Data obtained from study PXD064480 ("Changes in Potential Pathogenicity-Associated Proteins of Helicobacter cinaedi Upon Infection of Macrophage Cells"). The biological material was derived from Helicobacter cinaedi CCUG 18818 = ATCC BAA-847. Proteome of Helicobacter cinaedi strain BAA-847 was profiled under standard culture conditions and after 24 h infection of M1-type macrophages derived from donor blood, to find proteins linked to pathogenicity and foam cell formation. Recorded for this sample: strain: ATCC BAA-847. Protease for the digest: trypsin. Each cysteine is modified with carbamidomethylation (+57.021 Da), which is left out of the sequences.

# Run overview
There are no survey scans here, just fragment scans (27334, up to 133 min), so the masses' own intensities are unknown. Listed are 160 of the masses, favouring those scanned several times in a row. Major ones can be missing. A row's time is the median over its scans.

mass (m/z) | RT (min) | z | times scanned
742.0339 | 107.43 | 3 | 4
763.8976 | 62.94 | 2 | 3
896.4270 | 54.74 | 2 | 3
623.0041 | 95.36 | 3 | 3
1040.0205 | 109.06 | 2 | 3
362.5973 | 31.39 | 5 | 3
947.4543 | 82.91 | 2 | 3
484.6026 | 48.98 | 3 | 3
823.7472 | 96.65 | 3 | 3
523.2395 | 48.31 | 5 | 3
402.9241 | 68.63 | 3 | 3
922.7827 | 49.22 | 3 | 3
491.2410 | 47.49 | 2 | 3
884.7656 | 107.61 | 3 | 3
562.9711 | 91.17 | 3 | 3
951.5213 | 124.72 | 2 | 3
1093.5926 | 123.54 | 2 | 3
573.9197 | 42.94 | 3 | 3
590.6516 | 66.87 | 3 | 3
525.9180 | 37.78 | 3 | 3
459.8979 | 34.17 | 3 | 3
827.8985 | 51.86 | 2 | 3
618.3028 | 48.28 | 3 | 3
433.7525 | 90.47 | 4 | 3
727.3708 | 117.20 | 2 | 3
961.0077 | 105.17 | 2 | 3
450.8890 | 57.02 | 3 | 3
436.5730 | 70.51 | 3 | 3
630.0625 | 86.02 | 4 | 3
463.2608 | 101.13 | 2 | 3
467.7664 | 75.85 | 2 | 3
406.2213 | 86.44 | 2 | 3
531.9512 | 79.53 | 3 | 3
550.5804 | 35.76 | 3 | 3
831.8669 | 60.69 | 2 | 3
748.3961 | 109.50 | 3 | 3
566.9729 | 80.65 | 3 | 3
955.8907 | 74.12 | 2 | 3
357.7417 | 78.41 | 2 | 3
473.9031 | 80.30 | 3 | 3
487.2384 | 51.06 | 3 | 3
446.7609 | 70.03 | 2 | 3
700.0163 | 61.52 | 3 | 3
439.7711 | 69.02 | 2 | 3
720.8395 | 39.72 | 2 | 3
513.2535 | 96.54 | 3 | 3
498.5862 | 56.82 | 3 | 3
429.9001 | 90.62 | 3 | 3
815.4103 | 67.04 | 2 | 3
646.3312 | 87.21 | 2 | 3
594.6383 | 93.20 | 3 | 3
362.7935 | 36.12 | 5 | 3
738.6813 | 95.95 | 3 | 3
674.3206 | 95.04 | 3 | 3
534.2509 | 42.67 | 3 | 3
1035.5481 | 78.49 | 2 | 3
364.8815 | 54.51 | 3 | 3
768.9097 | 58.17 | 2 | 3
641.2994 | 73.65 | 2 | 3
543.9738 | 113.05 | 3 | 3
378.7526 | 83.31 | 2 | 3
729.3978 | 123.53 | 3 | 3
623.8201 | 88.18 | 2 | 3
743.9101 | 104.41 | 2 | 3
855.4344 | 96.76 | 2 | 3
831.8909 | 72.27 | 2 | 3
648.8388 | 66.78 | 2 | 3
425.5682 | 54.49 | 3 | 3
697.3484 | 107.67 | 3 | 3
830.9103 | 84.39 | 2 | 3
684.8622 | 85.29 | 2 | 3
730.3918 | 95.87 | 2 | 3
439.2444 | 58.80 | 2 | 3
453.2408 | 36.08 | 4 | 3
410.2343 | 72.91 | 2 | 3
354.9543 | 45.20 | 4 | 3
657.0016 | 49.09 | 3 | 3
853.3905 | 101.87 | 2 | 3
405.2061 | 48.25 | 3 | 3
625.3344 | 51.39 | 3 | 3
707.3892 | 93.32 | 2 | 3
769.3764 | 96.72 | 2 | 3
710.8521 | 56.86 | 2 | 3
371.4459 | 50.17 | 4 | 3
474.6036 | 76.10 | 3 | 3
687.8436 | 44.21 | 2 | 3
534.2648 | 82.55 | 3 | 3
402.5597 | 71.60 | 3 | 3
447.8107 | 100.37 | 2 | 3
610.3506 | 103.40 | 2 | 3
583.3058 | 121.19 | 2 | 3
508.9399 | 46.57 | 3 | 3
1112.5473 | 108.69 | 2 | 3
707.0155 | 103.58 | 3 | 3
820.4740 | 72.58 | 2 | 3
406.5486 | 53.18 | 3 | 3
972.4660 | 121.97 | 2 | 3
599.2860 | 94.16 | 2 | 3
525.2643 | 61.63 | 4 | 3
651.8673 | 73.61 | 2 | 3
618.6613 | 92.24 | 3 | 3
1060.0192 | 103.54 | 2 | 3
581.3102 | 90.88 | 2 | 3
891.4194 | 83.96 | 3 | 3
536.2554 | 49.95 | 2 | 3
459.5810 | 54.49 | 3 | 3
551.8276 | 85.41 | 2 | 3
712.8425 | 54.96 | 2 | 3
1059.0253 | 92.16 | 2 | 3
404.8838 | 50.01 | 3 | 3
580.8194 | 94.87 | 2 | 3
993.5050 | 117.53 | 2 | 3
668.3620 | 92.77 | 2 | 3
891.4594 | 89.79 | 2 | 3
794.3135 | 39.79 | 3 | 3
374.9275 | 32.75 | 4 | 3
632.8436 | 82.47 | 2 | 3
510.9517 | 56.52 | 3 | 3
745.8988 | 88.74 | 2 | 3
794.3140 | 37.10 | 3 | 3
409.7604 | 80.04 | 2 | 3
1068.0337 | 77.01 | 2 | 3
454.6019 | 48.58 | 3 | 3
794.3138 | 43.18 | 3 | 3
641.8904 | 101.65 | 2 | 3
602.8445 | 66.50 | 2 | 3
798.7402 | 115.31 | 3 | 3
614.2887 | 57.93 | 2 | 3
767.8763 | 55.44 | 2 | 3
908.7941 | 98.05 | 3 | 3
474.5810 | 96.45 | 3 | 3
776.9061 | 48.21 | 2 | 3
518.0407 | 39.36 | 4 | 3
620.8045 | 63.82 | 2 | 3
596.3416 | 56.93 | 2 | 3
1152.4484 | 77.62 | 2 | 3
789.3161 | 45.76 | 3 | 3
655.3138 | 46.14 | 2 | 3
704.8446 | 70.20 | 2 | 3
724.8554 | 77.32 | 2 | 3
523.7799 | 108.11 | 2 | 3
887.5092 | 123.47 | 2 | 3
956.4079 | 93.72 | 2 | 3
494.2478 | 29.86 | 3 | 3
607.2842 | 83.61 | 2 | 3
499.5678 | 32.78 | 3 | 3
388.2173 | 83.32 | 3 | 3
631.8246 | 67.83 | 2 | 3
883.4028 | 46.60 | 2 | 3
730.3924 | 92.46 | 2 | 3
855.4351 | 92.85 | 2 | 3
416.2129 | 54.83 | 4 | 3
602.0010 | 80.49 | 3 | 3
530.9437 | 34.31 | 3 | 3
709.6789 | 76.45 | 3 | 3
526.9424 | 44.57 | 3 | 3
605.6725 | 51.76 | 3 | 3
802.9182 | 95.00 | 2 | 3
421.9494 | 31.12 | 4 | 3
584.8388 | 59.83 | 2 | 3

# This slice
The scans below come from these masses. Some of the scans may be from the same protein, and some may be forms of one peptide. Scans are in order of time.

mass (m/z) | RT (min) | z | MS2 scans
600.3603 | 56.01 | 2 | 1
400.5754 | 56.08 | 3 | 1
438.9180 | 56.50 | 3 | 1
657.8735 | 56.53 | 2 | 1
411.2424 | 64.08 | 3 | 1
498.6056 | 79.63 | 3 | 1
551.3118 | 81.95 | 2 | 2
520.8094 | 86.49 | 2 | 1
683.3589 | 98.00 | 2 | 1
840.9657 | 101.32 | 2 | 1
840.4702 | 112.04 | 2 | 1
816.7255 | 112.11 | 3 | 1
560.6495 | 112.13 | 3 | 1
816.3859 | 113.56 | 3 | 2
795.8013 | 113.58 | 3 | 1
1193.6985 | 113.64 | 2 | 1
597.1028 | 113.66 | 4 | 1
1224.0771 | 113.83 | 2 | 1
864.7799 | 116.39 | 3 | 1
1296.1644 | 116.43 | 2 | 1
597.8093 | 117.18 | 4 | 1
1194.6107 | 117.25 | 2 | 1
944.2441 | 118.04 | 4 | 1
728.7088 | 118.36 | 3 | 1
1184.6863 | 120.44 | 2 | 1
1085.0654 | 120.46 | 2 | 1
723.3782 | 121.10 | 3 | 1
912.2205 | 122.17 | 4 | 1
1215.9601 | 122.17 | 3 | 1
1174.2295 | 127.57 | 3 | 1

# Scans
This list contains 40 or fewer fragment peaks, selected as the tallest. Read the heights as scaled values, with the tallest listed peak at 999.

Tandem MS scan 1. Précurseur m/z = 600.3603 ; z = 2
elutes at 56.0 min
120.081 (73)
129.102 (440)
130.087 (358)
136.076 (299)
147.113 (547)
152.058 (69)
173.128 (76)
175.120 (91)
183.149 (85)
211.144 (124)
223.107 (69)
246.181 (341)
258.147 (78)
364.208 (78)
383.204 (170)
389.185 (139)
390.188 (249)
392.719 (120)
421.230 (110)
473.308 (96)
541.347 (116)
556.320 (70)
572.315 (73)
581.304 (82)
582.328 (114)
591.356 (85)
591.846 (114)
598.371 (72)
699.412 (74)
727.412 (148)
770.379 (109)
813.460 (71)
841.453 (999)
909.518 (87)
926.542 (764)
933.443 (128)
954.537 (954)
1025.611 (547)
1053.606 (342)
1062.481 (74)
Candidate sequences:
- RLSALGEGGLVK (prob. 99%)
Source protein: Multifunctional fusion protein (rpoB, A0ABN0B7Z4)
Peak identities: 129.10 (y1-H2O); 130.09 (y1-NH3); 147.11 (y1); 246.18 (y2); 364.21 (b7++); 392.72 (b8++); 421.23 (b9++); 473.31 (y5); 541.35 (b5); 591.36 (precursor-H2O++); 591.85 (precursor-NH3++); 598.37 (b6); 699.41 (a7); 727.41 (b7); 813.46 (a9); 841.45 (b9); 926.54 (a10); 954.54 (b10); 1025.61 (a11); 1053.61 (b11)

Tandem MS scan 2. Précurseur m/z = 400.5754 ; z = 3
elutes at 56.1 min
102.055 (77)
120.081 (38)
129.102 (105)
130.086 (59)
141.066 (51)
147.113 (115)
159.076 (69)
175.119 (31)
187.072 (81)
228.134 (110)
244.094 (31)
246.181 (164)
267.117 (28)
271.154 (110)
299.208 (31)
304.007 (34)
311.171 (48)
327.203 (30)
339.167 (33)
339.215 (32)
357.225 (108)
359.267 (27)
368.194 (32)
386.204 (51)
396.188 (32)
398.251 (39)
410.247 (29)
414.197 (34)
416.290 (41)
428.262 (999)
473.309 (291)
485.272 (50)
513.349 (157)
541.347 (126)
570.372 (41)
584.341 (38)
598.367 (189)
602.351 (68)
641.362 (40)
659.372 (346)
Same neutral mass as scan 1, at another charge and at about the same time. Shared peaks include that scan's b5, b6, y1, y2 and y5.
Candidate sequences:
- RLSALGEGGLVK (prob. 99%)
Source protein: Multifunctional fusion protein (rpoB, A0ABN0B7Z4)
Peak identities: 102.06 (immonium E); 129.10 (y1-H2O); 130.09 (y1-NH3); 141.07 (int. SA-H2O); 147.11 (y1); 159.08 (int. SA); 187.07 (int. GE); 228.13 (int. GGL); 244.09 (int. GEG); 246.18 (y2); 327.20 (int. GGLV); 339.22 (b3-H2O); 357.23 (b3); 359.27 (y3); 410.25 (b4-H2O); 416.29 (y4); 428.26 (b4); 473.31 (y5); 513.35 (a5); 541.35 (b5); 570.37 (a6); 584.34 (y6-H2O); 598.37 (b6); 602.35 (y6); 641.36 (y7-H2O); 659.37 (y7)

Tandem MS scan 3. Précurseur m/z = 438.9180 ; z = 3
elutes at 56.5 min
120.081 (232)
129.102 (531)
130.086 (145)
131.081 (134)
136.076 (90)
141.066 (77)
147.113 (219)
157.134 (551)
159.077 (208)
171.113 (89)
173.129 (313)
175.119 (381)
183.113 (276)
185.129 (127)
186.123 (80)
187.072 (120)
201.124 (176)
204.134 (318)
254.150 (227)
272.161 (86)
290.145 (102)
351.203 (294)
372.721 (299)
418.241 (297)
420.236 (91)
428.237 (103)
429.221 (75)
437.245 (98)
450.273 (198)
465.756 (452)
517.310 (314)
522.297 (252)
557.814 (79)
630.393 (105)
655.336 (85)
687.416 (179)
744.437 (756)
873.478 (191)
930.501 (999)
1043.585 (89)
Candidate sequences:
- LSALGEGGLVKDR (prob. 99%)
Source protein: Multifunctional fusion protein (rpoB, A0ABN0B7Z4)
Peak identities: 131.08 (int. SA-CO); 141.07 (int. SA-H2O); 157.13 (int. AL-CO); 159.08 (int. SA); 171.11 (int. LG); 173.13 (a2); 175.12 (y1); 183.11 (b2-H2O); 185.13 (int. AL); 187.07 (int. GE); 201.12 (b2); 254.15 (b3-H2O); 272.16 (b3); 290.15 (y2); 372.72 (y7++); 418.24 (y3); 428.24 (y8-H2O++); 437.25 (y8++); 465.76 (y9++); 517.31 (y4); 522.30 (y10++); 557.81 (y11++); 630.39 (y5); 687.42 (y6); 744.44 (y7); 873.48 (y8); 930.50 (y9); 1043.59 (y10)

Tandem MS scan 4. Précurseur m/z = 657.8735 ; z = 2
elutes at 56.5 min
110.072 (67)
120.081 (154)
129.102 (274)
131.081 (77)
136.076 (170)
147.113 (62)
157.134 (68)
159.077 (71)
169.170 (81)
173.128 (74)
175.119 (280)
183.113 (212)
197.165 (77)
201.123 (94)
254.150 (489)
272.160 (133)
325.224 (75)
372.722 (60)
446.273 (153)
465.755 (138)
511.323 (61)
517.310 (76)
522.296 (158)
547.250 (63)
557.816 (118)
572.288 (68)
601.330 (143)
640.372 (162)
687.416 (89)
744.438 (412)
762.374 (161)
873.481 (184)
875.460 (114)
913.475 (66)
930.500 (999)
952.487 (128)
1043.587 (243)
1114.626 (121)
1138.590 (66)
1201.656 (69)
Same neutral mass as scan 3, in a different charge state and at about the same time. The peaks in common include scan 3's y7, y7++, y8, y9, y9++, y10, y10++ and y11++.
Candidate sequences:
- LSALGEGGLVKDR (prob. 99%)
Source protein: Multifunctional fusion protein (rpoB, A0ABN0B7Z4)
Peak identities: 131.08 (int. SA-CO); 159.08 (int. SA); 173.13 (a2); 175.12 (y1); 183.11 (b2-H2O); 201.12 (b2); 254.15 (b3-H2O); 272.16 (b3); 372.72 (y7++); 465.76 (y9++); 517.31 (y4); 522.30 (y10++); 557.82 (y11++); 601.33 (y12++); 687.42 (y6); 744.44 (y7); 873.48 (y8); 913.48 (y9-NH3); 930.50 (y9); 1043.59 (y10); 1114.63 (y11); 1201.66 (y12)

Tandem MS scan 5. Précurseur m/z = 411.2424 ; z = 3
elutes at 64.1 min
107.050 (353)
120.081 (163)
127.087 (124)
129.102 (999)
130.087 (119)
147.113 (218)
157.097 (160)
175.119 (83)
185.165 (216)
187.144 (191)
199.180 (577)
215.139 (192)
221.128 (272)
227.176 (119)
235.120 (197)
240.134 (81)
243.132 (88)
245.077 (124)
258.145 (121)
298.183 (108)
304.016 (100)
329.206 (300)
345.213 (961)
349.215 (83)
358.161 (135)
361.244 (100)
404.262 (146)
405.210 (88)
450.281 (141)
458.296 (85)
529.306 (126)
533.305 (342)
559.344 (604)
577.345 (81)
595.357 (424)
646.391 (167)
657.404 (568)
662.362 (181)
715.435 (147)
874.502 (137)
Candidate sequences:
- IIEDLIETRK isolated at M+2 (prob. 99%)
Source protein: Multifunctional fusion protein (rpoB, A0ABN0B7Z4)
Peak identities: 129.10 (y1-H2O); 130.09 (y1-NH3); 147.11 (y1); 199.18 (a2); 227.18 (b2); 404.26 (y3); 533.31 (y4); 646.39 (y5); 874.50 (y7)

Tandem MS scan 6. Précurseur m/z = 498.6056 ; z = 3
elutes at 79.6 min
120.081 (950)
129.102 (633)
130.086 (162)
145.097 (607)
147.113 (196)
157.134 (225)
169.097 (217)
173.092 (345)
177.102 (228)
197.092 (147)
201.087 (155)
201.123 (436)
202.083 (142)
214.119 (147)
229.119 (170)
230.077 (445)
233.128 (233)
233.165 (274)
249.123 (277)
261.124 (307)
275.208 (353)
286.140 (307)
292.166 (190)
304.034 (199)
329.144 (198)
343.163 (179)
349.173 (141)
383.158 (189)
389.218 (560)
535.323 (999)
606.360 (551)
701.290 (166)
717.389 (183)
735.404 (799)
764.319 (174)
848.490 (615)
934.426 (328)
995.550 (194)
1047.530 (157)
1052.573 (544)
Candidate sequences:
- VNDLGFIEAPYKK (prob. 99%)
Source protein: Multifunctional fusion protein (rpoB, A0ABN0B7Z4)
Peak identities: 120.08 (immonium F); 129.10 (y1-H2O); 130.09 (y1-NH3); 147.11 (y1); 169.10 (int. AP); 173.09 (int. EA-CO); 197.09 (b2-NH3); 201.09 (int. EA); 201.12 (int. DL-CO); 202.08 (int. ND-CO); 214.12 (b2); 229.12 (int. DL); 230.08 (int. ND); 233.13 (int. PY-CO); 261.12 (int. PY); 275.21 (y2); 286.14 (int. DLG); 292.17 (int. YK); 329.14 (b3); 343.16 (int. NDL); 389.22 (int. PYK); 535.32 (y4); 606.36 (y5); 717.39 (y6-H2O); 735.40 (y6); 848.49 (y7); 995.55 (y8); 1052.57 (y9)

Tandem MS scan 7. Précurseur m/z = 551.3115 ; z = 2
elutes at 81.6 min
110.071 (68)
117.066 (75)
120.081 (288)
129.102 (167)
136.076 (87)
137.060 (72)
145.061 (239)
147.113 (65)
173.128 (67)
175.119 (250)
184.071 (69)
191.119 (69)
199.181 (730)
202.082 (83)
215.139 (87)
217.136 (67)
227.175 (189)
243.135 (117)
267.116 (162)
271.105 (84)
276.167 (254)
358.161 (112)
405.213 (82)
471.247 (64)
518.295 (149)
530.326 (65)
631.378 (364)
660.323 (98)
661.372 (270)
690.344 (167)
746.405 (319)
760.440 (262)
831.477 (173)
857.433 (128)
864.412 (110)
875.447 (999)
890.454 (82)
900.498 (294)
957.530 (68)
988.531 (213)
Candidate sequences:
- IIEDLIETR (prob. 99%)
Source protein: Multifunctional fusion protein (rpoB, A0ABN0B7Z4)
Peak identities: 175.12 (y1); 199.18 (a2); 215.14 (int. IE-CO); 227.18 (b2); 243.14 (int. IE); 276.17 (y2); 358.16 (int. IED); 405.21 (y3); 471.25 (b4); 518.30 (y4); 631.38 (y5); 746.41 (y6); 857.43 (y7-H2O); 875.45 (y7); 988.53 (y8)

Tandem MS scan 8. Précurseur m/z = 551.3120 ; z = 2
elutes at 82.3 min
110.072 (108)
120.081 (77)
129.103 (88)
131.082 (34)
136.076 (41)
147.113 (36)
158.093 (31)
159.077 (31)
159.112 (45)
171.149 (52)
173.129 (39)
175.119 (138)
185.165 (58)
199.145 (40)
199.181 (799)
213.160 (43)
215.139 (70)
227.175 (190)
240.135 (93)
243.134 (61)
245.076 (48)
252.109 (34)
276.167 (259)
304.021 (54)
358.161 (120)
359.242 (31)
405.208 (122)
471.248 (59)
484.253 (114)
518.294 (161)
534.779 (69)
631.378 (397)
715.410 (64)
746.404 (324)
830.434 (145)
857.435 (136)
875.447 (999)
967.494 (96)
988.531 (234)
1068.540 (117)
The same precursor as scan 7. Shared peaks include that scan's y1, y2, y3, y4, y5, y6, y7 and y8.
Candidate sequences:
- IIEDLIETR (prob. 99%)
Source protein: Multifunctional fusion protein (rpoB, A0ABN0B7Z4)
Peak identities: 158.09 (y1-NH3); 175.12 (y1); 199.18 (a2); 215.14 (int. IE-CO); 227.18 (b2); 243.13 (int. IE); 245.08 (int. ED); 276.17 (y2); 358.16 (int. IED); 405.21 (y3); 471.25 (b4); 518.29 (y4); 631.38 (y5); 746.40 (y6); 857.44 (y7-H2O); 875.45 (y7); 988.53 (y8)

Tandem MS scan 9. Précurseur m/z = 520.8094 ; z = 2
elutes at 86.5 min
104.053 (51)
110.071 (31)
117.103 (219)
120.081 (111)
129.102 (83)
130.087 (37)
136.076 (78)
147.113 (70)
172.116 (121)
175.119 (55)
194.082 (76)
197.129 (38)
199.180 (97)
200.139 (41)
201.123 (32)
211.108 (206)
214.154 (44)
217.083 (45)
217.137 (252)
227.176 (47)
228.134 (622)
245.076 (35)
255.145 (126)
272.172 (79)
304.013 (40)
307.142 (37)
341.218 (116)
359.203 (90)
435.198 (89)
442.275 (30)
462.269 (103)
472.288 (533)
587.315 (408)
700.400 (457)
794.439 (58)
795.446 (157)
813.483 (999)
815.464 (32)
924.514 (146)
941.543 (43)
Candidate sequences:
- VQLIDLSPR (prob. 99%)
Source protein: Multifunctional fusion protein (rpoB, A0ABN0B7Z4)
Peak identities: 175.12 (y1); 199.18 (int. LI-CO); 200.14 (a2); 201.12 (int. LS); 211.11 (b2-NH3); 227.18 (int. LI); 228.13 (b2); 255.15 (y2-NH3); 272.17 (y2); 341.22 (b3); 359.20 (y3); 462.27 (y8-H2O++); 472.29 (y4); 587.32 (y5); 700.40 (y6); 813.48 (y7); 924.51 (y8-NH3); 941.54 (y8)

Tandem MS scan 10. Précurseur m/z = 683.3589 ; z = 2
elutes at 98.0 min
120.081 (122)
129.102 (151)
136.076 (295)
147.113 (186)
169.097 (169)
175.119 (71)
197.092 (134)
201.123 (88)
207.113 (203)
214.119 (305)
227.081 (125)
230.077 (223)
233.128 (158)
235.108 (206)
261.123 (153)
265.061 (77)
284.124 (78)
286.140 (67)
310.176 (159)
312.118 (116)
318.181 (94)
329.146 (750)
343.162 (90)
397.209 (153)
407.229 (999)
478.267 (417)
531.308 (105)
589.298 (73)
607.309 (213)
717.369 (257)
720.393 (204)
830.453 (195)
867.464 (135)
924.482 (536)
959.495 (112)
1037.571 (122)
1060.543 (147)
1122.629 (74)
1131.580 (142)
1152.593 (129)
Compared with scan 6, this peptide measures about 128.09 Da lighter. The peaks in common include scan 6's b2, b3 and y1. Moved by the same mass: that scan's y4 to 407.23 (y3 here), y5 to 478.27 (y4 here), y6 to 607.31 (y5 here), y7 to 720.39 (y6 here), y8 to 867.46 (y7 here).
Candidate sequences:
- VNDLGFIEAPYK (prob. 99%)
Source protein: Multifunctional fusion protein (rpoB, A0ABN0B7Z4)
Peak identities: 120.08 (immonium F); 129.10 (y1-H2O); 136.08 (immonium Y); 147.11 (y1); 169.10 (int. AP); 197.09 (b2-NH3); 214.12 (b2); 230.08 (int. ND); 233.13 (int. PY-CO); 261.12 (int. PY); 286.14 (int. DLG); 310.18 (y2); 312.12 (b3-NH3); 318.18 (int. LGF); 329.15 (b3); 343.16 (int. NDL); 407.23 (y3); 478.27 (y4); 589.30 (y5-H2O); 607.31 (y5); 720.39 (y6); 867.46 (y7); 924.48 (y8); 1037.57 (y9); 1152.59 (y10)

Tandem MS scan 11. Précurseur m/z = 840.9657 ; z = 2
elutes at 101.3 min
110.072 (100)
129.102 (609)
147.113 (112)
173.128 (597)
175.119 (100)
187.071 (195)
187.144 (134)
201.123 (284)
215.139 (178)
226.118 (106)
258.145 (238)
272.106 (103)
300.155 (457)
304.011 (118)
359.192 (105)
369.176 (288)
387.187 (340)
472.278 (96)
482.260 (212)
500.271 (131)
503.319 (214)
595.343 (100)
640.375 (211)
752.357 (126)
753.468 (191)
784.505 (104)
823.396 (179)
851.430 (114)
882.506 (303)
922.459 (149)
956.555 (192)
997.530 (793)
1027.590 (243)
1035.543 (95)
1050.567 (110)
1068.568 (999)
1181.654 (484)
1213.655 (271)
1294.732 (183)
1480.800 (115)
Candidate sequences:
- SIGELLAN(+0.98)ELHSGLVK (prob. 99%)
Source protein: Multifunctional fusion protein (rpoB, A0ABN0B7Z4)
Peak identities: 110.07 (immonium H); 129.10 (y1-H2O); 147.11 (y1); 173.13 (a2); 187.07 (int. GE); 201.12 (b2); 258.15 (b3); 300.16 (int. IGE); 359.19 (a4); 369.18 (b4-H2O); 387.19 (b4); 472.28 (a5); 482.26 (b5-H2O); 500.27 (b5); 503.32 (y5); 595.34 (b6-H2O); 640.38 (y6); 753.47 (y7); 882.51 (y8); 997.53 (y9); 1050.57 (y10-H2O); 1068.57 (y10); 1181.65 (y11); 1294.73 (y12); 1480.80 (y14)

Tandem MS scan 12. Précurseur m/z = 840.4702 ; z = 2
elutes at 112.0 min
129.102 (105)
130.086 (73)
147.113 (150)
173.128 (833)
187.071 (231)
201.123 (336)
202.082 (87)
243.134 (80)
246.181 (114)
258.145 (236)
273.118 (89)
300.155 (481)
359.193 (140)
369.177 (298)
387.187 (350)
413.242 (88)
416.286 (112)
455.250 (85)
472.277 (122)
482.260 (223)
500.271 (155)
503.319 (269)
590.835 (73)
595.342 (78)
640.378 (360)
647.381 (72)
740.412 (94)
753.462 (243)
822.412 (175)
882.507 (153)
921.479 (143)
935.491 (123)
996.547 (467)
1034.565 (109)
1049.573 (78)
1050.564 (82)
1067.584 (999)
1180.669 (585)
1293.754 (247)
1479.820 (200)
Compared with scan 11, this peptide measures about 0.99 Da lighter. Shared peaks include scan 11's b3, b4, b5, y1, y5, y6, y7 and y8. Moved by the same mass: that scan's y9 to 996.55, y10 to 1067.58, y11 to 1180.67, y12 to 1293.75, y14 to 1479.82.
Candidate sequences:
- SIGELLANELHSGLVK (prob. 99%)
Source protein: Multifunctional fusion protein (rpoB, A0ABN0B7Z4)
Peak identities: 129.10 (y1-H2O); 130.09 (y1-NH3); 147.11 (y1); 173.13 (a2); 187.07 (int. GE); 201.12 (b2); 243.13 (int. EL); 246.18 (y2); 258.15 (b3); 300.16 (int. IGE); 359.19 (a4); 369.18 (b4-H2O); 387.19 (b4); 413.24 (int. IGEL); 416.29 (y4); 472.28 (a5); 482.26 (b5-H2O); 500.27 (b5); 503.32 (y5); 590.84 (y11++); 595.34 (b6-H2O); 640.38 (y6); 647.38 (y12++); 740.41 (y14++); 753.46 (y7); 882.51 (y8); 996.55 (y9); 1049.57 (y10-H2O); 1050.56 (y10-NH3); 1067.58 (y10); 1180.67 (y11); 1293.75 (y12); 1479.82 (y14)

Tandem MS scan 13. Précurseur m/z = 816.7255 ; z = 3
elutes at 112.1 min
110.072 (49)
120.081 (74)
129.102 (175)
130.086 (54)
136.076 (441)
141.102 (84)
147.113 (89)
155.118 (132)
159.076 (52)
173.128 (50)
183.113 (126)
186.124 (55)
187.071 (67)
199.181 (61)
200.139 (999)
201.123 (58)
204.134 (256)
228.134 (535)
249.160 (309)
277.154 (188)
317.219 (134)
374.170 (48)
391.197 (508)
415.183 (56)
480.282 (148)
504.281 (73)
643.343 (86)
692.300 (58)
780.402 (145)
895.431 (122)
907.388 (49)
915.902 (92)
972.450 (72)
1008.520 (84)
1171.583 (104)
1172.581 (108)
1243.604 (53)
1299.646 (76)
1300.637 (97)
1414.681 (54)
Candidate sequences:
- NIYILGEDDN(+0.98)GAYIDHYYLGK isolated at M+1 (prob. 55%)
- NIYILGEDDNGAYIDHYYLGK isolated at M+2 (prob. 35%)
Source protein: Multifunctional fusion protein (rpoB, A0ABN0B7Z4)
Peak identities (best match): 110.07 (immonium H); 129.10 (y1-H2O); 130.09 (y1-NH3); 136.08 (immonium Y); 147.11 (y1); 159.08 (int. GE-CO); 186.12 (y2-H2O); 187.07 (int. GE); 200.14 (a2); 204.13 (y2); 228.13 (b2); 249.16 (int. IY-CO); 277.15 (int. IY); 317.22 (y3); 374.17 (b3-NH3); 391.20 (b3); 415.18 (int. LGED); 480.28 (y4); 504.28 (b4); 643.34 (y5); 780.40 (y6); 895.43 (y7); 907.39 (y16-NH3++); 915.90 (y16++); 972.45 (y17++); 1008.52 (y8); 1171.58 (y9); 1172.58 (y9 isotope); 1299.65 (y11); 1414.68 (y12)

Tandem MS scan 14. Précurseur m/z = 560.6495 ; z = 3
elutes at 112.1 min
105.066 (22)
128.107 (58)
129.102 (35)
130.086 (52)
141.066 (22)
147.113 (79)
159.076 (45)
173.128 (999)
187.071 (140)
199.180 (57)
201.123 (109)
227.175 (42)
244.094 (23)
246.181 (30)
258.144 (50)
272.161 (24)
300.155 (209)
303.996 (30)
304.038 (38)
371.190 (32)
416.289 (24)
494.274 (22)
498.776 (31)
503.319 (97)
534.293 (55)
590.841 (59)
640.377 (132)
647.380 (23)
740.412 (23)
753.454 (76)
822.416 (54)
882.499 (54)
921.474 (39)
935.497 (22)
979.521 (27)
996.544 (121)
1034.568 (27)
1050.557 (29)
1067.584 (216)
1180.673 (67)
The same neutral mass as scan 12, at another charge and at about the same time. The peaks in common include that scan's y7, y8, y9, y10, y11, y11++, y12++ and y14++.
Candidate sequences:
- SIGELLANELHSGLVK (prob. 99%)
Source protein: Multifunctional fusion protein (rpoB, A0ABN0B7Z4)
Peak identities: 129.10 (y1-H2O); 130.09 (y1-NH3); 147.11 (y1); 159.08 (int. GE-CO); 173.13 (a2); 187.07 (int. GE); 199.18 (int. LL-CO); 201.12 (b2); 227.18 (int. LL); 244.09 (int. NE); 246.18 (y2); 258.14 (b3); 300.16 (int. IGE); 416.29 (y4); 498.78 (y9++); 503.32 (y5); 534.29 (y10++); 590.84 (y11++); 640.38 (y6); 647.38 (y12++); 740.41 (y14++); 753.45 (y7); 882.50 (y8); 979.52 (y9-NH3); 996.54 (y9); 1050.56 (y10-NH3); 1067.58 (y10); 1180.67 (y11)

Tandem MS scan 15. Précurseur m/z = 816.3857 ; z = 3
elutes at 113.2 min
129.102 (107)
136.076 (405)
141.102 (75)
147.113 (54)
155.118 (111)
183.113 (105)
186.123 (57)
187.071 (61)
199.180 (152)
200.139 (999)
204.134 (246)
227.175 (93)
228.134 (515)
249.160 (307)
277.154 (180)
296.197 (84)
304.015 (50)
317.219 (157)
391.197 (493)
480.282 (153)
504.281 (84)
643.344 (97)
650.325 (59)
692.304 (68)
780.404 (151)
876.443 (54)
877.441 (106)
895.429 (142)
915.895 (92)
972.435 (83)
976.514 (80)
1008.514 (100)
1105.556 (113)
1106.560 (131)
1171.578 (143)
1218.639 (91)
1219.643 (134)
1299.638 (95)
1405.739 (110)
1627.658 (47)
Candidate sequences:
- NIYILGEDDN(+0.98)GAYIDHYYLGK (prob. 95%)
Source protein: Multifunctional fusion protein (rpoB, A0ABN0B7Z4)
Peak identities: 129.10 (y1-H2O); 136.08 (immonium Y); 147.11 (y1); 186.12 (y2-H2O); 187.07 (int. GE); 199.18 (int. IL-CO); 200.14 (a2); 204.13 (y2); 227.18 (int. IL); 228.13 (b2); 249.16 (int. IY-CO); 277.15 (int. IY); 317.22 (y3); 391.20 (b3); 480.28 (y4); 504.28 (b4); 643.34 (y5); 650.33 (y11++); 780.40 (y6); 895.43 (y7); 915.90 (y16++); 972.44 (y17++); 1008.51 (y8); 1171.58 (y9); 1299.64 (y11)

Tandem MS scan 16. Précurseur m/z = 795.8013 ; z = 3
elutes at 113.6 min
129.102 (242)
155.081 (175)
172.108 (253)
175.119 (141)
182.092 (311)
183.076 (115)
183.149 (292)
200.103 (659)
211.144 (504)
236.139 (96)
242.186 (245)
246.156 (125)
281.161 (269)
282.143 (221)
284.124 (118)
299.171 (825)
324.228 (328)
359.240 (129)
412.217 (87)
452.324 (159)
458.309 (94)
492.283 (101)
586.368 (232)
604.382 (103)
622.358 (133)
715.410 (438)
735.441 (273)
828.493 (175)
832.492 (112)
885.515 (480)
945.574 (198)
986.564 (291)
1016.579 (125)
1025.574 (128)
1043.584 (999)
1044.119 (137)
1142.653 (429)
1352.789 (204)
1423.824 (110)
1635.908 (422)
Candidate sequences:
- QAVPLLKPDAPIVGTGIEQVIAR (prob. 99%)
Source protein: Multifunctional fusion protein (rpoB, A0ABN0B7Z4)
Peak identities: 172.11 (a2); 175.12 (y1); 182.09 (b2-H2O); 183.08 (b2-NH3); 183.15 (int. PL-CO); 200.10 (b2); 211.14 (int. PL); 242.19 (int. LK); 246.16 (y2); 281.16 (b3-H2O); 282.14 (b3-NH3); 284.12 (int. PDA); 299.17 (b3); 324.23 (int. PLL); 359.24 (y3); 412.22 (int. KPDA); 452.32 (int. PLLK); 458.31 (y4); 492.28 (b5-NH3); 586.37 (y5); 604.38 (b6-H2O); 715.41 (y6); 828.49 (y7); 885.52 (y8); 986.56 (y9); 1016.58 (b10-NH3); 1025.57 (y10-H2O); 1043.58 (y10); 1044.12 (y20++); 1142.65 (y11); 1352.79 (y13); 1423.82 (y14); 1635.91 (y16)

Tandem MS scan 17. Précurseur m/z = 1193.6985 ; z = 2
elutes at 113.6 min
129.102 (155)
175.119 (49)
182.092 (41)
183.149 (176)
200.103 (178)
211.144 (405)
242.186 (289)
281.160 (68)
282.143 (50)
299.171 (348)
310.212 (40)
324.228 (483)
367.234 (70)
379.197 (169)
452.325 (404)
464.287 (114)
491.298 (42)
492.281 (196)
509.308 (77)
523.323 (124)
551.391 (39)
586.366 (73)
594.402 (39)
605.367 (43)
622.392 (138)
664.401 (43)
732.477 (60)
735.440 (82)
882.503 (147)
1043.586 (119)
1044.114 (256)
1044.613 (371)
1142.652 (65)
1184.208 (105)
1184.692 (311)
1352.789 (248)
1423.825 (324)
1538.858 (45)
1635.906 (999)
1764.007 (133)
Candidate sequences:
- QAVPLLKPDAPIVGTGIEQVIAR isolated at M+1 (prob. 99%)
Source protein: Multifunctional fusion protein (rpoB, A0ABN0B7Z4)
Peak identities: 175.12 (y1); 182.09 (b2-H2O); 183.15 (int. PL-CO); 200.10 (b2); 211.14 (int. PL); 242.19 (int. LK); 281.16 (b3-H2O); 282.14 (b3-NH3); 299.17 (b3); 310.21 (int. VPL); 324.23 (int. PLL); 367.23 (int. PIVG); 379.20 (b4-NH3); 452.33 (int. PLLK); 491.30 (b5-H2O); 492.28 (b5-NH3); 509.31 (b5); 586.37 (y5); 605.37 (b6-NH3); 622.39 (b6); 664.40 (int. PLLKPD); 732.48 (b7-H2O); 882.50 (y17++); 1043.59 (y10); 1044.11 (y20++); 1044.61 (y20++ isotope); 1142.65 (y11); 1184.69 (precursor-NH3++); 1352.79 (y13); 1423.83 (y14); 1538.86 (y15); 1635.91 (y16); 1764.01 (y17)

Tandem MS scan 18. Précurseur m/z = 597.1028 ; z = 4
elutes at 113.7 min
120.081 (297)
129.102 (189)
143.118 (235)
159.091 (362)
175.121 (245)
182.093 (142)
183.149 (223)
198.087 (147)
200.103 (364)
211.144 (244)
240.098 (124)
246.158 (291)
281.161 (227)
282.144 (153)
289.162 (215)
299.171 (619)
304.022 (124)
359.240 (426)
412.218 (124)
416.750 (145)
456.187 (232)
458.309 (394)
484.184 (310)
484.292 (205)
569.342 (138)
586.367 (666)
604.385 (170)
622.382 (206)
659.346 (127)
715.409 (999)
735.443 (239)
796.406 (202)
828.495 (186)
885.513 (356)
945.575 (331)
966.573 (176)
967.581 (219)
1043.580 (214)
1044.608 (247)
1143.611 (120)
The same neutral mass as scan 16, at another charge and at about the same time. The peaks in common include scan 16's y2, y3, y4, y5, y6, y7, y8 and y10.
Candidate sequences:
- QAVPLLKPDAPIVGTGIEQVIAR (prob. 99%)
Source protein: Multifunctional fusion protein (rpoB, A0ABN0B7Z4)
Peak identities: 175.12 (y1); 182.09 (b2-H2O); 183.15 (int. PL-CO); 200.10 (b2); 211.14 (int. PL); 246.16 (y2); 281.16 (b3-H2O); 282.14 (b3-NH3); 299.17 (b3); 359.24 (y3); 412.22 (int. KPDA); 458.31 (y4); 569.34 (y5-NH3); 586.37 (y5); 604.39 (b6-H2O); 715.41 (y6); 828.50 (y7); 885.51 (y8); 1043.58 (y10)

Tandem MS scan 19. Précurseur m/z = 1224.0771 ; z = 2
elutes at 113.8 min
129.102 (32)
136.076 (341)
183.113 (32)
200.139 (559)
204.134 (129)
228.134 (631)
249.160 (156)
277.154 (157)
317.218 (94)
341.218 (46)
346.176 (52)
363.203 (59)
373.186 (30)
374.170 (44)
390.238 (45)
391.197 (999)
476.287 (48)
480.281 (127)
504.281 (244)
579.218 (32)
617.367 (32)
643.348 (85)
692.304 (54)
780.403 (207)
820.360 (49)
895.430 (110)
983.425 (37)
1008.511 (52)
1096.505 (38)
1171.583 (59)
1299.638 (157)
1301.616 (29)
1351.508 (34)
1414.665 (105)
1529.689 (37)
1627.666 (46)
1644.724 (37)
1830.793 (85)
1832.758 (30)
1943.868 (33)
The same neutral mass as scan 15, at another charge. Recurring here: scan 15's y3, y4, y5, y6, y7, y8, y9 and y11.
Candidate sequences:
- NIYILGEDDN(+0.98)GAYIDHYYLGK (prob. 99%)
Source protein: Multifunctional fusion protein (rpoB, A0ABN0B7Z4)
Peak identities: 129.10 (y1-H2O); 136.08 (immonium Y); 200.14 (a2); 204.13 (y2); 228.13 (b2); 249.16 (int. IY-CO); 277.15 (int. IY); 317.22 (y3); 363.20 (a3); 373.19 (b3-H2O); 374.17 (b3-NH3); 390.24 (int. IYI); 391.20 (b3); 476.29 (a4); 480.28 (y4); 504.28 (b4); 579.22 (int. DHYY); 617.37 (b5); 643.35 (y5); 780.40 (y6); 895.43 (y7); 1008.51 (y8); 1171.58 (y9); 1299.64 (y11); 1414.67 (y12); 1529.69 (y13); 1644.72 (y14); 1830.79 (y16); 1943.87 (y17)

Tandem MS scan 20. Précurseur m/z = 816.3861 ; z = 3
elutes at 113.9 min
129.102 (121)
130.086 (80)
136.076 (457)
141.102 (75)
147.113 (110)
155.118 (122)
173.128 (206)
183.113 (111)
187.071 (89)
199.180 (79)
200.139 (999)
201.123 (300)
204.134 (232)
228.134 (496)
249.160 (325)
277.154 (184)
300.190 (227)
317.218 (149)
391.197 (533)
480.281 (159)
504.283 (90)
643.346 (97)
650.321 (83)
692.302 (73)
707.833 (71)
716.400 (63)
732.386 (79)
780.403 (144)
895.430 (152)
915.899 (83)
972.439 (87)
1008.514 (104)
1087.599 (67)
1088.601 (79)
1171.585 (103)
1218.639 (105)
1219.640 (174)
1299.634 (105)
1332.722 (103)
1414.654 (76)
Same precursor as scan 15. Recurring here: scan 15's y6, y7, y8, y9, y11, y11++, y16++ and y17++.
Candidate sequences:
- NIYILGEDDN(+0.98)GAYIDHYYLGK (prob. 99%)
Source protein: Multifunctional fusion protein (rpoB, A0ABN0B7Z4)
Peak identities: 129.10 (y1-H2O); 130.09 (y1-NH3); 136.08 (immonium Y); 147.11 (y1); 187.07 (int. GE); 200.14 (a2); 204.13 (y2); 228.13 (b2); 249.16 (int. IY-CO); 277.15 (int. IY); 300.19 (y3-NH3); 317.22 (y3); 391.20 (b3); 480.28 (y4); 504.28 (b4); 643.35 (y5); 650.32 (y11++); 707.83 (y12++); 780.40 (y6); 895.43 (y7); 915.90 (y16++); 972.44 (y17++); 1008.51 (y8); 1171.59 (y9); 1299.63 (y11); 1414.65 (y12)

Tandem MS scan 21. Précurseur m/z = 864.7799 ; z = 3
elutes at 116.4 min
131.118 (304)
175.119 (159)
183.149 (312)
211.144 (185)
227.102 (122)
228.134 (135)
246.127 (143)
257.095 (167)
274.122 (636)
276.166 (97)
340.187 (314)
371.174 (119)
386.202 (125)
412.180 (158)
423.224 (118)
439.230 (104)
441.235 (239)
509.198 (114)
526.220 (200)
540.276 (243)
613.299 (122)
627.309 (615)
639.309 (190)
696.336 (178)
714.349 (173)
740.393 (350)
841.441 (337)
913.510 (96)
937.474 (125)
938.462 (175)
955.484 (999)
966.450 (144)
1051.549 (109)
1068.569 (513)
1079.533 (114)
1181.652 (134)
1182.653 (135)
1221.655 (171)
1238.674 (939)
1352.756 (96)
Candidate sequences:
- ICPIETPEGQNIGLINTLSTYTR isolated at M+2 (prob. 98%)
Source protein: Multifunctional fusion protein (rpoB, A0ABN0B7Z4)
Peak identities: 175.12 (y1); 183.15 (int. PI-CO); 211.14 (int. PI); 227.10 (int. PE); 228.13 (int. NI); 246.13 (a2); 274.12 (b2); 276.17 (y2); 340.19 (int. PIE); 371.17 (b3); 412.18 (int. PEGQ); 439.23 (y3); 441.24 (int. PIET); 540.28 (y4); 613.30 (b5); 627.31 (y5); 639.31 (int. PEGQNI); 696.34 (b6-H2O); 714.35 (b6); 740.39 (y6); 841.44 (y7); 937.47 (y8-H2O); 938.46 (y8-NH3); 955.48 (y8); 1051.55 (y9-NH3); 1068.57 (y9); 1181.65 (y10); 1182.65 (y10 isotope); 1221.66 (y11-NH3); 1238.67 (y11)

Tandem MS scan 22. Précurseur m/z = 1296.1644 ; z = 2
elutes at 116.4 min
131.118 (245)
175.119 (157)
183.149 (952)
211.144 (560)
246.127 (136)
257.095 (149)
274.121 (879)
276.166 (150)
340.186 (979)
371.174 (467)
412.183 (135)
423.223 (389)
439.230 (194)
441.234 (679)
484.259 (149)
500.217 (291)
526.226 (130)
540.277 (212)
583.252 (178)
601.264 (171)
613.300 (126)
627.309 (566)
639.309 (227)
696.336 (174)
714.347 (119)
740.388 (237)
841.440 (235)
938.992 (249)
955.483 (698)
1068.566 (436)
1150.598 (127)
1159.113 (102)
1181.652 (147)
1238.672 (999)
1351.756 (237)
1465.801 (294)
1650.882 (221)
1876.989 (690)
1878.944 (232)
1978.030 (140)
Candidate sequences:
- ICPIETPEGQNIGLINTLSTYTR isolated at M+1 (prob. 99%)
Source protein: Multifunctional fusion protein (rpoB, A0ABN0B7Z4)
Peak identities: 175.12 (y1); 183.15 (int. PI-CO); 211.14 (int. PI); 246.13 (a2); 274.12 (b2); 276.17 (y2); 340.19 (int. PIE); 371.17 (b3); 412.18 (int. PEGQ); 439.23 (y3); 441.23 (int. PIET); 484.26 (b4); 500.22 (int. CPIE); 526.23 (int. PEGQN); 540.28 (y4); 613.30 (b5); 627.31 (y5); 639.31 (int. PEGQNI); 696.34 (b6-H2O); 714.35 (b6); 740.39 (y6); 841.44 (y7); 938.99 (y17++); 955.48 (y8); 1068.57 (y9); 1150.60 (y21-NH3++); 1159.11 (y21++); 1181.65 (y10); 1238.67 (y11); 1351.76 (y12); 1465.80 (y13); 1650.88 (y15); 1876.99 (y17); 1978.03 (y18)

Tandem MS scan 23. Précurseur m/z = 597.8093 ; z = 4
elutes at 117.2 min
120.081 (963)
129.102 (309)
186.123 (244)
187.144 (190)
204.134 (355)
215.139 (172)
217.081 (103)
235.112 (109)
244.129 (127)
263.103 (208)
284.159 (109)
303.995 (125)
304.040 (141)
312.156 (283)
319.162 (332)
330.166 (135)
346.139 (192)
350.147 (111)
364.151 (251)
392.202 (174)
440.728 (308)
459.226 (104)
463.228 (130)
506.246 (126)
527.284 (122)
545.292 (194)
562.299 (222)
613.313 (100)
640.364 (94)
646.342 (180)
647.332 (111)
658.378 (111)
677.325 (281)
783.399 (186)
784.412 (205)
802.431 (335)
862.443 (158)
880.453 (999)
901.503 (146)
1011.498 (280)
Candidate sequences:
- DKLTSLSGVFDTIMPHDLVN(+0.98)GK (prob. 99%)
Source protein: Multifunctional fusion protein (rpoB, A0ABN0B7Z4)
Peak identities: 120.08 (immonium F); 129.10 (y1-H2O); 186.12 (y2-H2O); 187.14 (int. LT-CO); 204.13 (y2); 215.14 (int. LT); 217.08 (int. DT); 244.13 (b2); 263.10 (int. FD); 312.16 (int. DTI-H2O); 319.16 (y3); 330.17 (int. DTI); 346.14 (int. FDT-H2O); 350.15 (int. PHD); 364.15 (int. FDT); 392.20 (y7++); 440.73 (y8++); 463.23 (int. PHDL); 506.25 (y9++); 527.28 (b5-H2O); 545.29 (b5); 562.30 (int. PHDLV); 613.31 (y11++); 640.36 (b6-H2O); 646.34 (y6); 658.38 (b6); 677.33 (int. PHDLVN(+0.98)); 783.40 (y7); 784.41 (b8-H2O); 802.43 (b8); 862.44 (y8-H2O); 880.45 (y8); 901.50 (b9); 1011.50 (y9)

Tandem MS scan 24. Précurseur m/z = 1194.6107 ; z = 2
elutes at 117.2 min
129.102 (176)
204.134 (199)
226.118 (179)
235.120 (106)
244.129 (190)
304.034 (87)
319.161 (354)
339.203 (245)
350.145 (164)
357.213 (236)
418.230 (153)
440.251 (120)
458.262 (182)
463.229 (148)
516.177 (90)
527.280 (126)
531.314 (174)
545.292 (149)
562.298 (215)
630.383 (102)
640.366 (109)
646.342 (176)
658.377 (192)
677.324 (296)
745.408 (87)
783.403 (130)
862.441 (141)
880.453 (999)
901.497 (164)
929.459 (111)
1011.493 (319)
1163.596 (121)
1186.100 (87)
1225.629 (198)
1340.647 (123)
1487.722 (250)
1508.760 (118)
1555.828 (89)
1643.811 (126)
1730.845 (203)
The same neutral mass as scan 23, at another charge and at about the same time. Shared peaks include that scan's b6, b9, y2, y3, y6, y7, y8 and y9.
Candidate sequences:
- DKLTSLSGVFDTIMPHDLVN(+0.98)GK (prob. 99%)
Source protein: Multifunctional fusion protein (rpoB, A0ABN0B7Z4)
Peak identities: 129.10 (y1-H2O); 204.13 (y2); 226.12 (b2-H2O); 235.12 (int. PH); 244.13 (b2); 319.16 (y3); 339.20 (b3-H2O); 350.15 (int. PHD); 357.21 (b3); 418.23 (y4); 440.25 (b4-H2O); 458.26 (b4); 463.23 (int. PHDL); 527.28 (b5-H2O); 531.31 (y5); 545.29 (b5); 562.30 (int. PHDLV); 630.38 (a6); 640.37 (b6-H2O); 646.34 (y6); 658.38 (b6); 677.32 (int. PHDLVN(+0.98)); 745.41 (b7); 783.40 (y7); 862.44 (y8-H2O); 880.45 (y8); 901.50 (b9); 929.46 (b17++); 1011.49 (y9); 1163.60 (b11); 1186.10 (precursor-NH3++); 1225.63 (y11); 1340.65 (y12); 1487.72 (y13); 1508.76 (b14); 1643.81 (y15); 1730.85 (y16)

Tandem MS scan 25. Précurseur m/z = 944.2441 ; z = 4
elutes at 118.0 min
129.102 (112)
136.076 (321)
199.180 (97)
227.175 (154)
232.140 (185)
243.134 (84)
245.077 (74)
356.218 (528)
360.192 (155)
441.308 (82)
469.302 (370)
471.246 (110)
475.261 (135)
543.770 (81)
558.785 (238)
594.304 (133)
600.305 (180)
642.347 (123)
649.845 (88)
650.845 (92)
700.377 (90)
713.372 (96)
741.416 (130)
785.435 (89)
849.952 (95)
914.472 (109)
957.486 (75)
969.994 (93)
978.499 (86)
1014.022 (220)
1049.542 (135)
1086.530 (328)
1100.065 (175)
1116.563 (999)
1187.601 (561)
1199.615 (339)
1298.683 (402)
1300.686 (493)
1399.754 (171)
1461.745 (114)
Candidate sequences:
- KVEN(+0.98)GIVTDEIVYLTAAQEEGLVIAPASTAVDKDGR isolated at M+1 (prob. 90%)
Source protein: Multifunctional fusion protein (rpoB, A0ABN0B7Z4)
Peak identities: 136.08 (immonium Y); 232.14 (y2); 243.13 (int. EI); 245.08 (int. EN(+0.98)); 475.26 (y4); 543.77 (b10++); 558.79 (y11++); 594.30 (y12++); 600.31 (b11++); 642.35 (b6); 649.85 (b12++); 650.85 (y13++); 700.38 (y14++); 741.42 (b7); 785.44 (y16++); 849.95 (y17++); 914.47 (y18++); 957.49 (b9); 969.99 (y19-NH3++); 978.50 (y19++); 1014.02 (y20++); 1049.54 (y21++); 1086.53 (b10); 1100.07 (y22++); 1116.56 (y11); 1187.60 (y12); 1199.62 (b11); 1298.68 (b12); 1300.69 (y13); 1399.75 (y14); 1461.75 (b13)

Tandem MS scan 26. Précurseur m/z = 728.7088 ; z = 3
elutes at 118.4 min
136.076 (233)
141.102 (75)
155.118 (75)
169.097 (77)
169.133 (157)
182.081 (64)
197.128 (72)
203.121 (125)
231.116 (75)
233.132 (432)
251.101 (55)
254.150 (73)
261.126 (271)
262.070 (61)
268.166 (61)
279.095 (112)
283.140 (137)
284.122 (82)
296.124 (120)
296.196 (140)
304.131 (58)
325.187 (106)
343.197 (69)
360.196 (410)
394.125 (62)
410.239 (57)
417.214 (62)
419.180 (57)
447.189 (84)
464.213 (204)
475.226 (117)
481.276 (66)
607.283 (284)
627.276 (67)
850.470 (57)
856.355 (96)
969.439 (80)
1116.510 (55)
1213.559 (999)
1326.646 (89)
Candidate sequences:
- M(+15.99)LVGVAASLIPFLEHDDANR (prob. 90%)
Source protein: Multifunctional fusion protein (rpoB, A0ABN0B7Z4)
Peak identities: 197.13 (b2-CH4SO); 233.13 (a2); 261.13 (b2); 296.20 (b3-CH4SO); 343.20 (int. AASL); 360.20 (b3); 417.21 (b4); 475.23 (y4); 607.28 (y10++); 856.36 (y7); 969.44 (y8); 1116.51 (y9); 1213.56 (y10); 1326.65 (y11)

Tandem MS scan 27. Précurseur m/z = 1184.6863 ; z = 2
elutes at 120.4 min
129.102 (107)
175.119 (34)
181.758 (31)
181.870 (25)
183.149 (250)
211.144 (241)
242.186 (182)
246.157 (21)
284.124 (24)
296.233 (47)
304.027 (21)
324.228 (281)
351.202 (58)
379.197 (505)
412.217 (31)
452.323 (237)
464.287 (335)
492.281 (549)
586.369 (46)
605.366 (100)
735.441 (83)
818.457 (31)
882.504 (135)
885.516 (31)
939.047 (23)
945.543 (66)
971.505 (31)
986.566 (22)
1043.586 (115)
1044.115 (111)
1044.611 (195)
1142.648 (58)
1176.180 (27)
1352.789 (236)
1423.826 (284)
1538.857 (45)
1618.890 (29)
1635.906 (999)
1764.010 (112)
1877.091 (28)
Compared with scan 16, this peptide measures about 17.02 Da lighter. The peaks in common include scan 16's y8, y9, y10, y11, y13, y14, y16 and y20++.
Candidate sequences:
- (-17.03)-QAVPLLKPDAPIVGTGIEQVIAR (prob. 99%)
Source protein: Multifunctional fusion protein (rpoB, A0ABN0B7Z4)
Peak identities: 175.12 (y1); 183.15 (int. PL-CO); 211.14 (int. PL); 242.19 (int. LK); 246.16 (y2); 284.12 (int. PDA); 324.23 (int. PLL); 351.20 (a4); 379.20 (b4); 412.22 (int. KPDA); 452.32 (int. PLLK); 464.29 (a5); 492.28 (b5); 586.37 (y5); 605.37 (b6); 818.46 (y16++); 882.50 (y17++); 885.52 (y8); 939.05 (y18++); 945.54 (b9); 986.57 (y9); 1043.59 (y10); 1044.12 (y20++); 1044.61 (y20++ isotope); 1142.65 (y11); 1176.18 (precursor-NH3++); 1352.79 (y13); 1423.83 (y14); 1538.86 (y15); 1618.89 (y16-NH3); 1635.91 (y16); 1764.01 (y17); 1877.09 (y18)

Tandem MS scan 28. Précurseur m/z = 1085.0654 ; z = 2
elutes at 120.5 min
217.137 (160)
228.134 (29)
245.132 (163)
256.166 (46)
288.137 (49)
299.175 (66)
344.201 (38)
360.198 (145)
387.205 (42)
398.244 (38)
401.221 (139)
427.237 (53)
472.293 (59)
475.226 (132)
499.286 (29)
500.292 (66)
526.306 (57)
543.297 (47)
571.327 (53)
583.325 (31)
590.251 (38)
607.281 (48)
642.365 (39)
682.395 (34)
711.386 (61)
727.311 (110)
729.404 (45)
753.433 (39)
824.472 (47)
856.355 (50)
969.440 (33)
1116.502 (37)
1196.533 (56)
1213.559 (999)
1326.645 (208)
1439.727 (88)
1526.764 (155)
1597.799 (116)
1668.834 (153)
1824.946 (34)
Candidate sequences:
- MLVGVAASLIPFLEHDDANR isolated at M+1 (prob. 99%)
Source protein: Multifunctional fusion protein (rpoB, A0ABN0B7Z4)
Peak identities: 217.14 (a2); 228.13 (int. GVA); 245.13 (b2); 256.17 (int. VGV); 344.20 (b3); 360.20 (y3); 401.22 (b4); 472.29 (a5); 475.23 (y4); 500.29 (b5); 571.33 (b6); 590.25 (y5); 607.28 (y10++); 642.37 (b7); 711.39 (b8-H2O); 727.31 (y6); 824.47 (b9-H2O); 856.36 (y7); 969.44 (y8); 1116.50 (y9); 1196.53 (y10-NH3); 1213.56 (y10); 1326.65 (y11); 1439.73 (y12); 1526.76 (y13); 1597.80 (y14); 1668.83 (y15)

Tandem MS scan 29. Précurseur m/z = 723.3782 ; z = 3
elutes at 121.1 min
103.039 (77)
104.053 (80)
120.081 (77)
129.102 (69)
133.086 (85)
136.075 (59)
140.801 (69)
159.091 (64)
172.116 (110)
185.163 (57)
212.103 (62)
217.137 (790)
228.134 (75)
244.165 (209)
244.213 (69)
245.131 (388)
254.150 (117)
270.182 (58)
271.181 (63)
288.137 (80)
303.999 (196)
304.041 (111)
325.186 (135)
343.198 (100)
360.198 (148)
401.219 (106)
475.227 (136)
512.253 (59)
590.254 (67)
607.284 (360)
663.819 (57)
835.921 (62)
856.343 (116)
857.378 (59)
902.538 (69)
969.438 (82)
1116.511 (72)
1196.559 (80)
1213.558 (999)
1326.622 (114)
Compared with scan 26, this peptide measures about 15.99 Da lighter. The peaks in common include that scan's y4, y7, y8, y9, y10, y10++ and y11. Moved by the same mass: that scan's b2 to 245.13, b4 to 401.22.
Candidate sequences:
- MLVGVAASLIPFLEHDDANR (prob. 99%)
Source protein: Multifunctional fusion protein (rpoB, A0ABN0B7Z4)
Peak identities: 104.05 (immonium M); 120.08 (immonium F); 217.14 (a2); 228.13 (int. GVA); 245.13 (b2); 270.18 (int. LVG); 343.20 (int. AASL); 360.20 (y3); 401.22 (b4); 475.23 (y4); 590.25 (y5); 607.28 (y10++); 663.82 (y11++); 856.34 (y7); 969.44 (y8); 1116.51 (y9); 1213.56 (y10); 1326.62 (y11)

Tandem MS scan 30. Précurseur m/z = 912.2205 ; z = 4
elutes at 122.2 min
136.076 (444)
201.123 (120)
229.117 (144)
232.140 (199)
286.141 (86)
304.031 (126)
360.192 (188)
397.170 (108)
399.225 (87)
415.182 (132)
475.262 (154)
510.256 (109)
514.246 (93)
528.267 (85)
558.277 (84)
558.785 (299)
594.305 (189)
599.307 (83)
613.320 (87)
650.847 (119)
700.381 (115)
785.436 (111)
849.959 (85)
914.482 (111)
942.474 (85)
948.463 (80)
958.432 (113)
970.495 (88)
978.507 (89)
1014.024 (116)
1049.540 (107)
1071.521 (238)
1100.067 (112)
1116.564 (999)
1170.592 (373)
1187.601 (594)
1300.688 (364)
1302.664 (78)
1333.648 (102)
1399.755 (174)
Candidate sequences:
- VEN(+0.98)GIVTDEIVYLTAAQEEGLVIAPASTAVDKDGR isolated at M+1 (prob. 90%)
Source protein: Multifunctional fusion protein (rpoB, A0ABN0B7Z4)
Peak identities: 136.08 (immonium Y); 201.12 (a2); 229.12 (b2); 232.14 (y2); 286.14 (int. N(+0.98)GI); 399.23 (int. EGLV); 415.18 (int. EN(+0.98)GI); 475.26 (y4); 510.26 (y10++); 514.25 (b5); 558.79 (y11++); 594.31 (y12++); 613.32 (b6); 650.85 (y13++); 700.38 (y14++); 785.44 (y16++); 849.96 (y17++); 914.48 (y18++); 958.43 (b9); 978.51 (y19++); 1014.02 (y20++); 1049.54 (y21++); 1071.52 (b10); 1100.07 (y22++); 1116.56 (y11); 1170.59 (b11); 1187.60 (y12); 1300.69 (y13); 1333.65 (b12); 1399.76 (y14)

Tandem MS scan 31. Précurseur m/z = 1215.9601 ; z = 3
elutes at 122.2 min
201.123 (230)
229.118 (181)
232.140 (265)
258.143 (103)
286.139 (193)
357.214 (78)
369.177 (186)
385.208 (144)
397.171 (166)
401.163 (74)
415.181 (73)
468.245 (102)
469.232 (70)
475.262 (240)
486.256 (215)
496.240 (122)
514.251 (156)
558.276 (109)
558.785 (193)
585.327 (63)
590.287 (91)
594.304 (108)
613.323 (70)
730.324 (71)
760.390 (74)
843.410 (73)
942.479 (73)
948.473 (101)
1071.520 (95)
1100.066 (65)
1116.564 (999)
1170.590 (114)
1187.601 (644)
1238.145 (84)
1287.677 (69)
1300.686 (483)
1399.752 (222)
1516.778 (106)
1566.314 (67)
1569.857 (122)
Candidate sequences:
- VEN(+0.98)GIVTDEIVYLTAAQEEGLVIAPASTAVDKDGR isolated at M+1 (prob. 90%)
Source protein: Multifunctional fusion protein (rpoB, A0ABN0B7Z4)
Peak identities: 201.12 (a2); 229.12 (b2); 232.14 (y2); 286.14 (int. N(+0.98)GI); 357.21 (int. LTAA); 385.21 (int. N(+0.98)GIV); 401.16 (b4); 415.18 (int. EN(+0.98)GI); 475.26 (y4); 486.26 (a5); 496.24 (b5-H2O); 514.25 (b5); 558.79 (y11++); 585.33 (a6); 590.29 (y5); 594.30 (y12++); 613.32 (b6); 760.39 (y7); 948.47 (y9); 1071.52 (b10); 1100.07 (y22++); 1116.56 (y11); 1170.59 (b11); 1187.60 (y12); 1238.15 (y24++); 1287.68 (y25++); 1300.69 (y13); 1399.75 (y14); 1516.78 (y29++); 1566.31 (y30++); 1569.86 (y16)

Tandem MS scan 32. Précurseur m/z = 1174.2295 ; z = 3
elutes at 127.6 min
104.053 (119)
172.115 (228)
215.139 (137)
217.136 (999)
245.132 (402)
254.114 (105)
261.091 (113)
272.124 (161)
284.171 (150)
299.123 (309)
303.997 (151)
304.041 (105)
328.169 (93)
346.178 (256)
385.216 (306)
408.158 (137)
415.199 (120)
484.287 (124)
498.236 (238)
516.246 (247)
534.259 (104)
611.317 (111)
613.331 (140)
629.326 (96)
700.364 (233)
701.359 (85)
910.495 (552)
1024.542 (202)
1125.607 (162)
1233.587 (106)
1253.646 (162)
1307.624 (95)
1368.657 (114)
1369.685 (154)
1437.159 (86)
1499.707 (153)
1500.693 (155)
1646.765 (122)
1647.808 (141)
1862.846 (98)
Candidate sequences:
- MITSTIMEFFTGGQLSQ(+0.98)FMDQTNPLSEVTHK isolated at M+1 (prob. 45%)
- MITSTIMEFFTGGQLSQFMDQTNPLSEVTHK isolated at M+2 (prob. 35%)
- MITSTIMEFFTGGQ(+0.98)LSQFMDQTNPLSEVTHK isolated at M+1 (prob. 5%)
Source protein: Multifunctional fusion protein (rpoB, A0ABN0B7Z4)
Peak identities (best match): 104.05 (immonium M); 215.14 (int. IT); 217.14 (a2); 245.13 (b2); 261.09 (int. ME); 284.17 (y2); 328.17 (b3-H2O); 346.18 (b3); 385.22 (y3); 408.16 (int. MEF); 415.20 (b4-H2O); 484.29 (y4); 516.25 (b5-H2O); 534.26 (b5); 613.33 (y5); 629.33 (b6-H2O); 700.36 (y6); 910.50 (y8); 1024.54 (y9); 1125.61 (y10); 1233.59 (y22++); 1253.65 (y11); 1368.66 (y12); 1437.16 (y25++); 1499.71 (y13); 1646.77 (y14); 1862.85 (y16)

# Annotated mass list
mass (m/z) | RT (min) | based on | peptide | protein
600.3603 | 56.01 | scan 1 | RLSALGEGGLVK | rpoB
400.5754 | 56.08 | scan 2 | RLSALGEGGLVK | rpoB
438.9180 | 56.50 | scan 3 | LSALGEGGLVKDR | rpoB
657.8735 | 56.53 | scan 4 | LSALGEGGLVKDR | rpoB
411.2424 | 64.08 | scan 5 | IIEDLIETRK isolated at M+2 | rpoB
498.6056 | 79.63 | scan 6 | VNDLGFIEAPYKK | rpoB
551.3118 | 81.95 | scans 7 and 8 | IIEDLIETR | rpoB
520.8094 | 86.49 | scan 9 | VQLIDLSPR | rpoB
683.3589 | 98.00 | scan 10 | VNDLGFIEAPYK | rpoB
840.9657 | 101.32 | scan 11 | SIGELLAN(+0.98)ELHSGLVK | rpoB
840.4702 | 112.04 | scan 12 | SIGELLANELHSGLVK | rpoB
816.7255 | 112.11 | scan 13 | NIYILGEDDN(+0.98)GAYIDHYYLGK isolated at M+1 (uncertain) | rpoB
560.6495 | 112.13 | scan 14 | SIGELLANELHSGLVK | rpoB
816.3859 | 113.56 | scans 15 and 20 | NIYILGEDDN(+0.98)GAYIDHYYLGK | rpoB
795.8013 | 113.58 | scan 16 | QAVPLLKPDAPIVGTGIEQVIAR | rpoB
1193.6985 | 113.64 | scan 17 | QAVPLLKPDAPIVGTGIEQVIAR isolated at M+1 | rpoB
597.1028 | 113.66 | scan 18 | QAVPLLKPDAPIVGTGIEQVIAR | rpoB
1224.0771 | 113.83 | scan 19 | NIYILGEDDN(+0.98)GAYIDHYYLGK | rpoB
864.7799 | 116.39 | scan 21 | ICPIETPEGQNIGLINTLSTYTR isolated at M+2 | rpoB
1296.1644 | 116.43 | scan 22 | ICPIETPEGQNIGLINTLSTYTR isolated at M+1 | rpoB
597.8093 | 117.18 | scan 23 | DKLTSLSGVFDTIMPHDLVN(+0.98)GK | rpoB
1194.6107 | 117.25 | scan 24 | DKLTSLSGVFDTIMPHDLVN(+0.98)GK | rpoB
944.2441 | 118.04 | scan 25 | KVEN(+0.98)GIVTDEIVYLTAAQEEGLVIAPASTAVDKDGR isolated at M+1 | rpoB
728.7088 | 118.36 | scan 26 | M(+15.99)LVGVAASLIPFLEHDDANR | rpoB
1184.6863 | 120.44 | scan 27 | (-17.03)-QAVPLLKPDAPIVGTGIEQVIAR | rpoB
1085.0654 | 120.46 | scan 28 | MLVGVAASLIPFLEHDDANR isolated at M+1 | rpoB
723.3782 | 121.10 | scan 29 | MLVGVAASLIPFLEHDDANR | rpoB
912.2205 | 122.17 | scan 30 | VEN(+0.98)GIVTDEIVYLTAAQEEGLVIAPASTAVDKDGR isolated at M+1 | rpoB
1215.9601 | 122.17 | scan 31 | VEN(+0.98)GIVTDEIVYLTAAQEEGLVIAPASTAVDKDGR isolated at M+1 | rpoB
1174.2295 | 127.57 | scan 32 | MITSTIMEFFTGGQLSQ(+0.98)FMDQTNPLSEVTHK isolated at M+1 (uncertain) | rpoB

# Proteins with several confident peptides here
- Scans 1, 2, 3, 4, 5, 6, 7, 8, 9, 10, 11, 12, 13, 14, 15, 16, 17, 18, 19, 20, 21, 22, 23, 24, 25, 26, 27, 28, 29, 30, 31 and 32: 16 peptides of Multifunctional fusion protein (rpoB, A0ABN0B7Z4). These scans cover residues 468-483, 490-542, 544-557, 573-653, 665-693, 703-725 and 746-766 of its 2891 residues.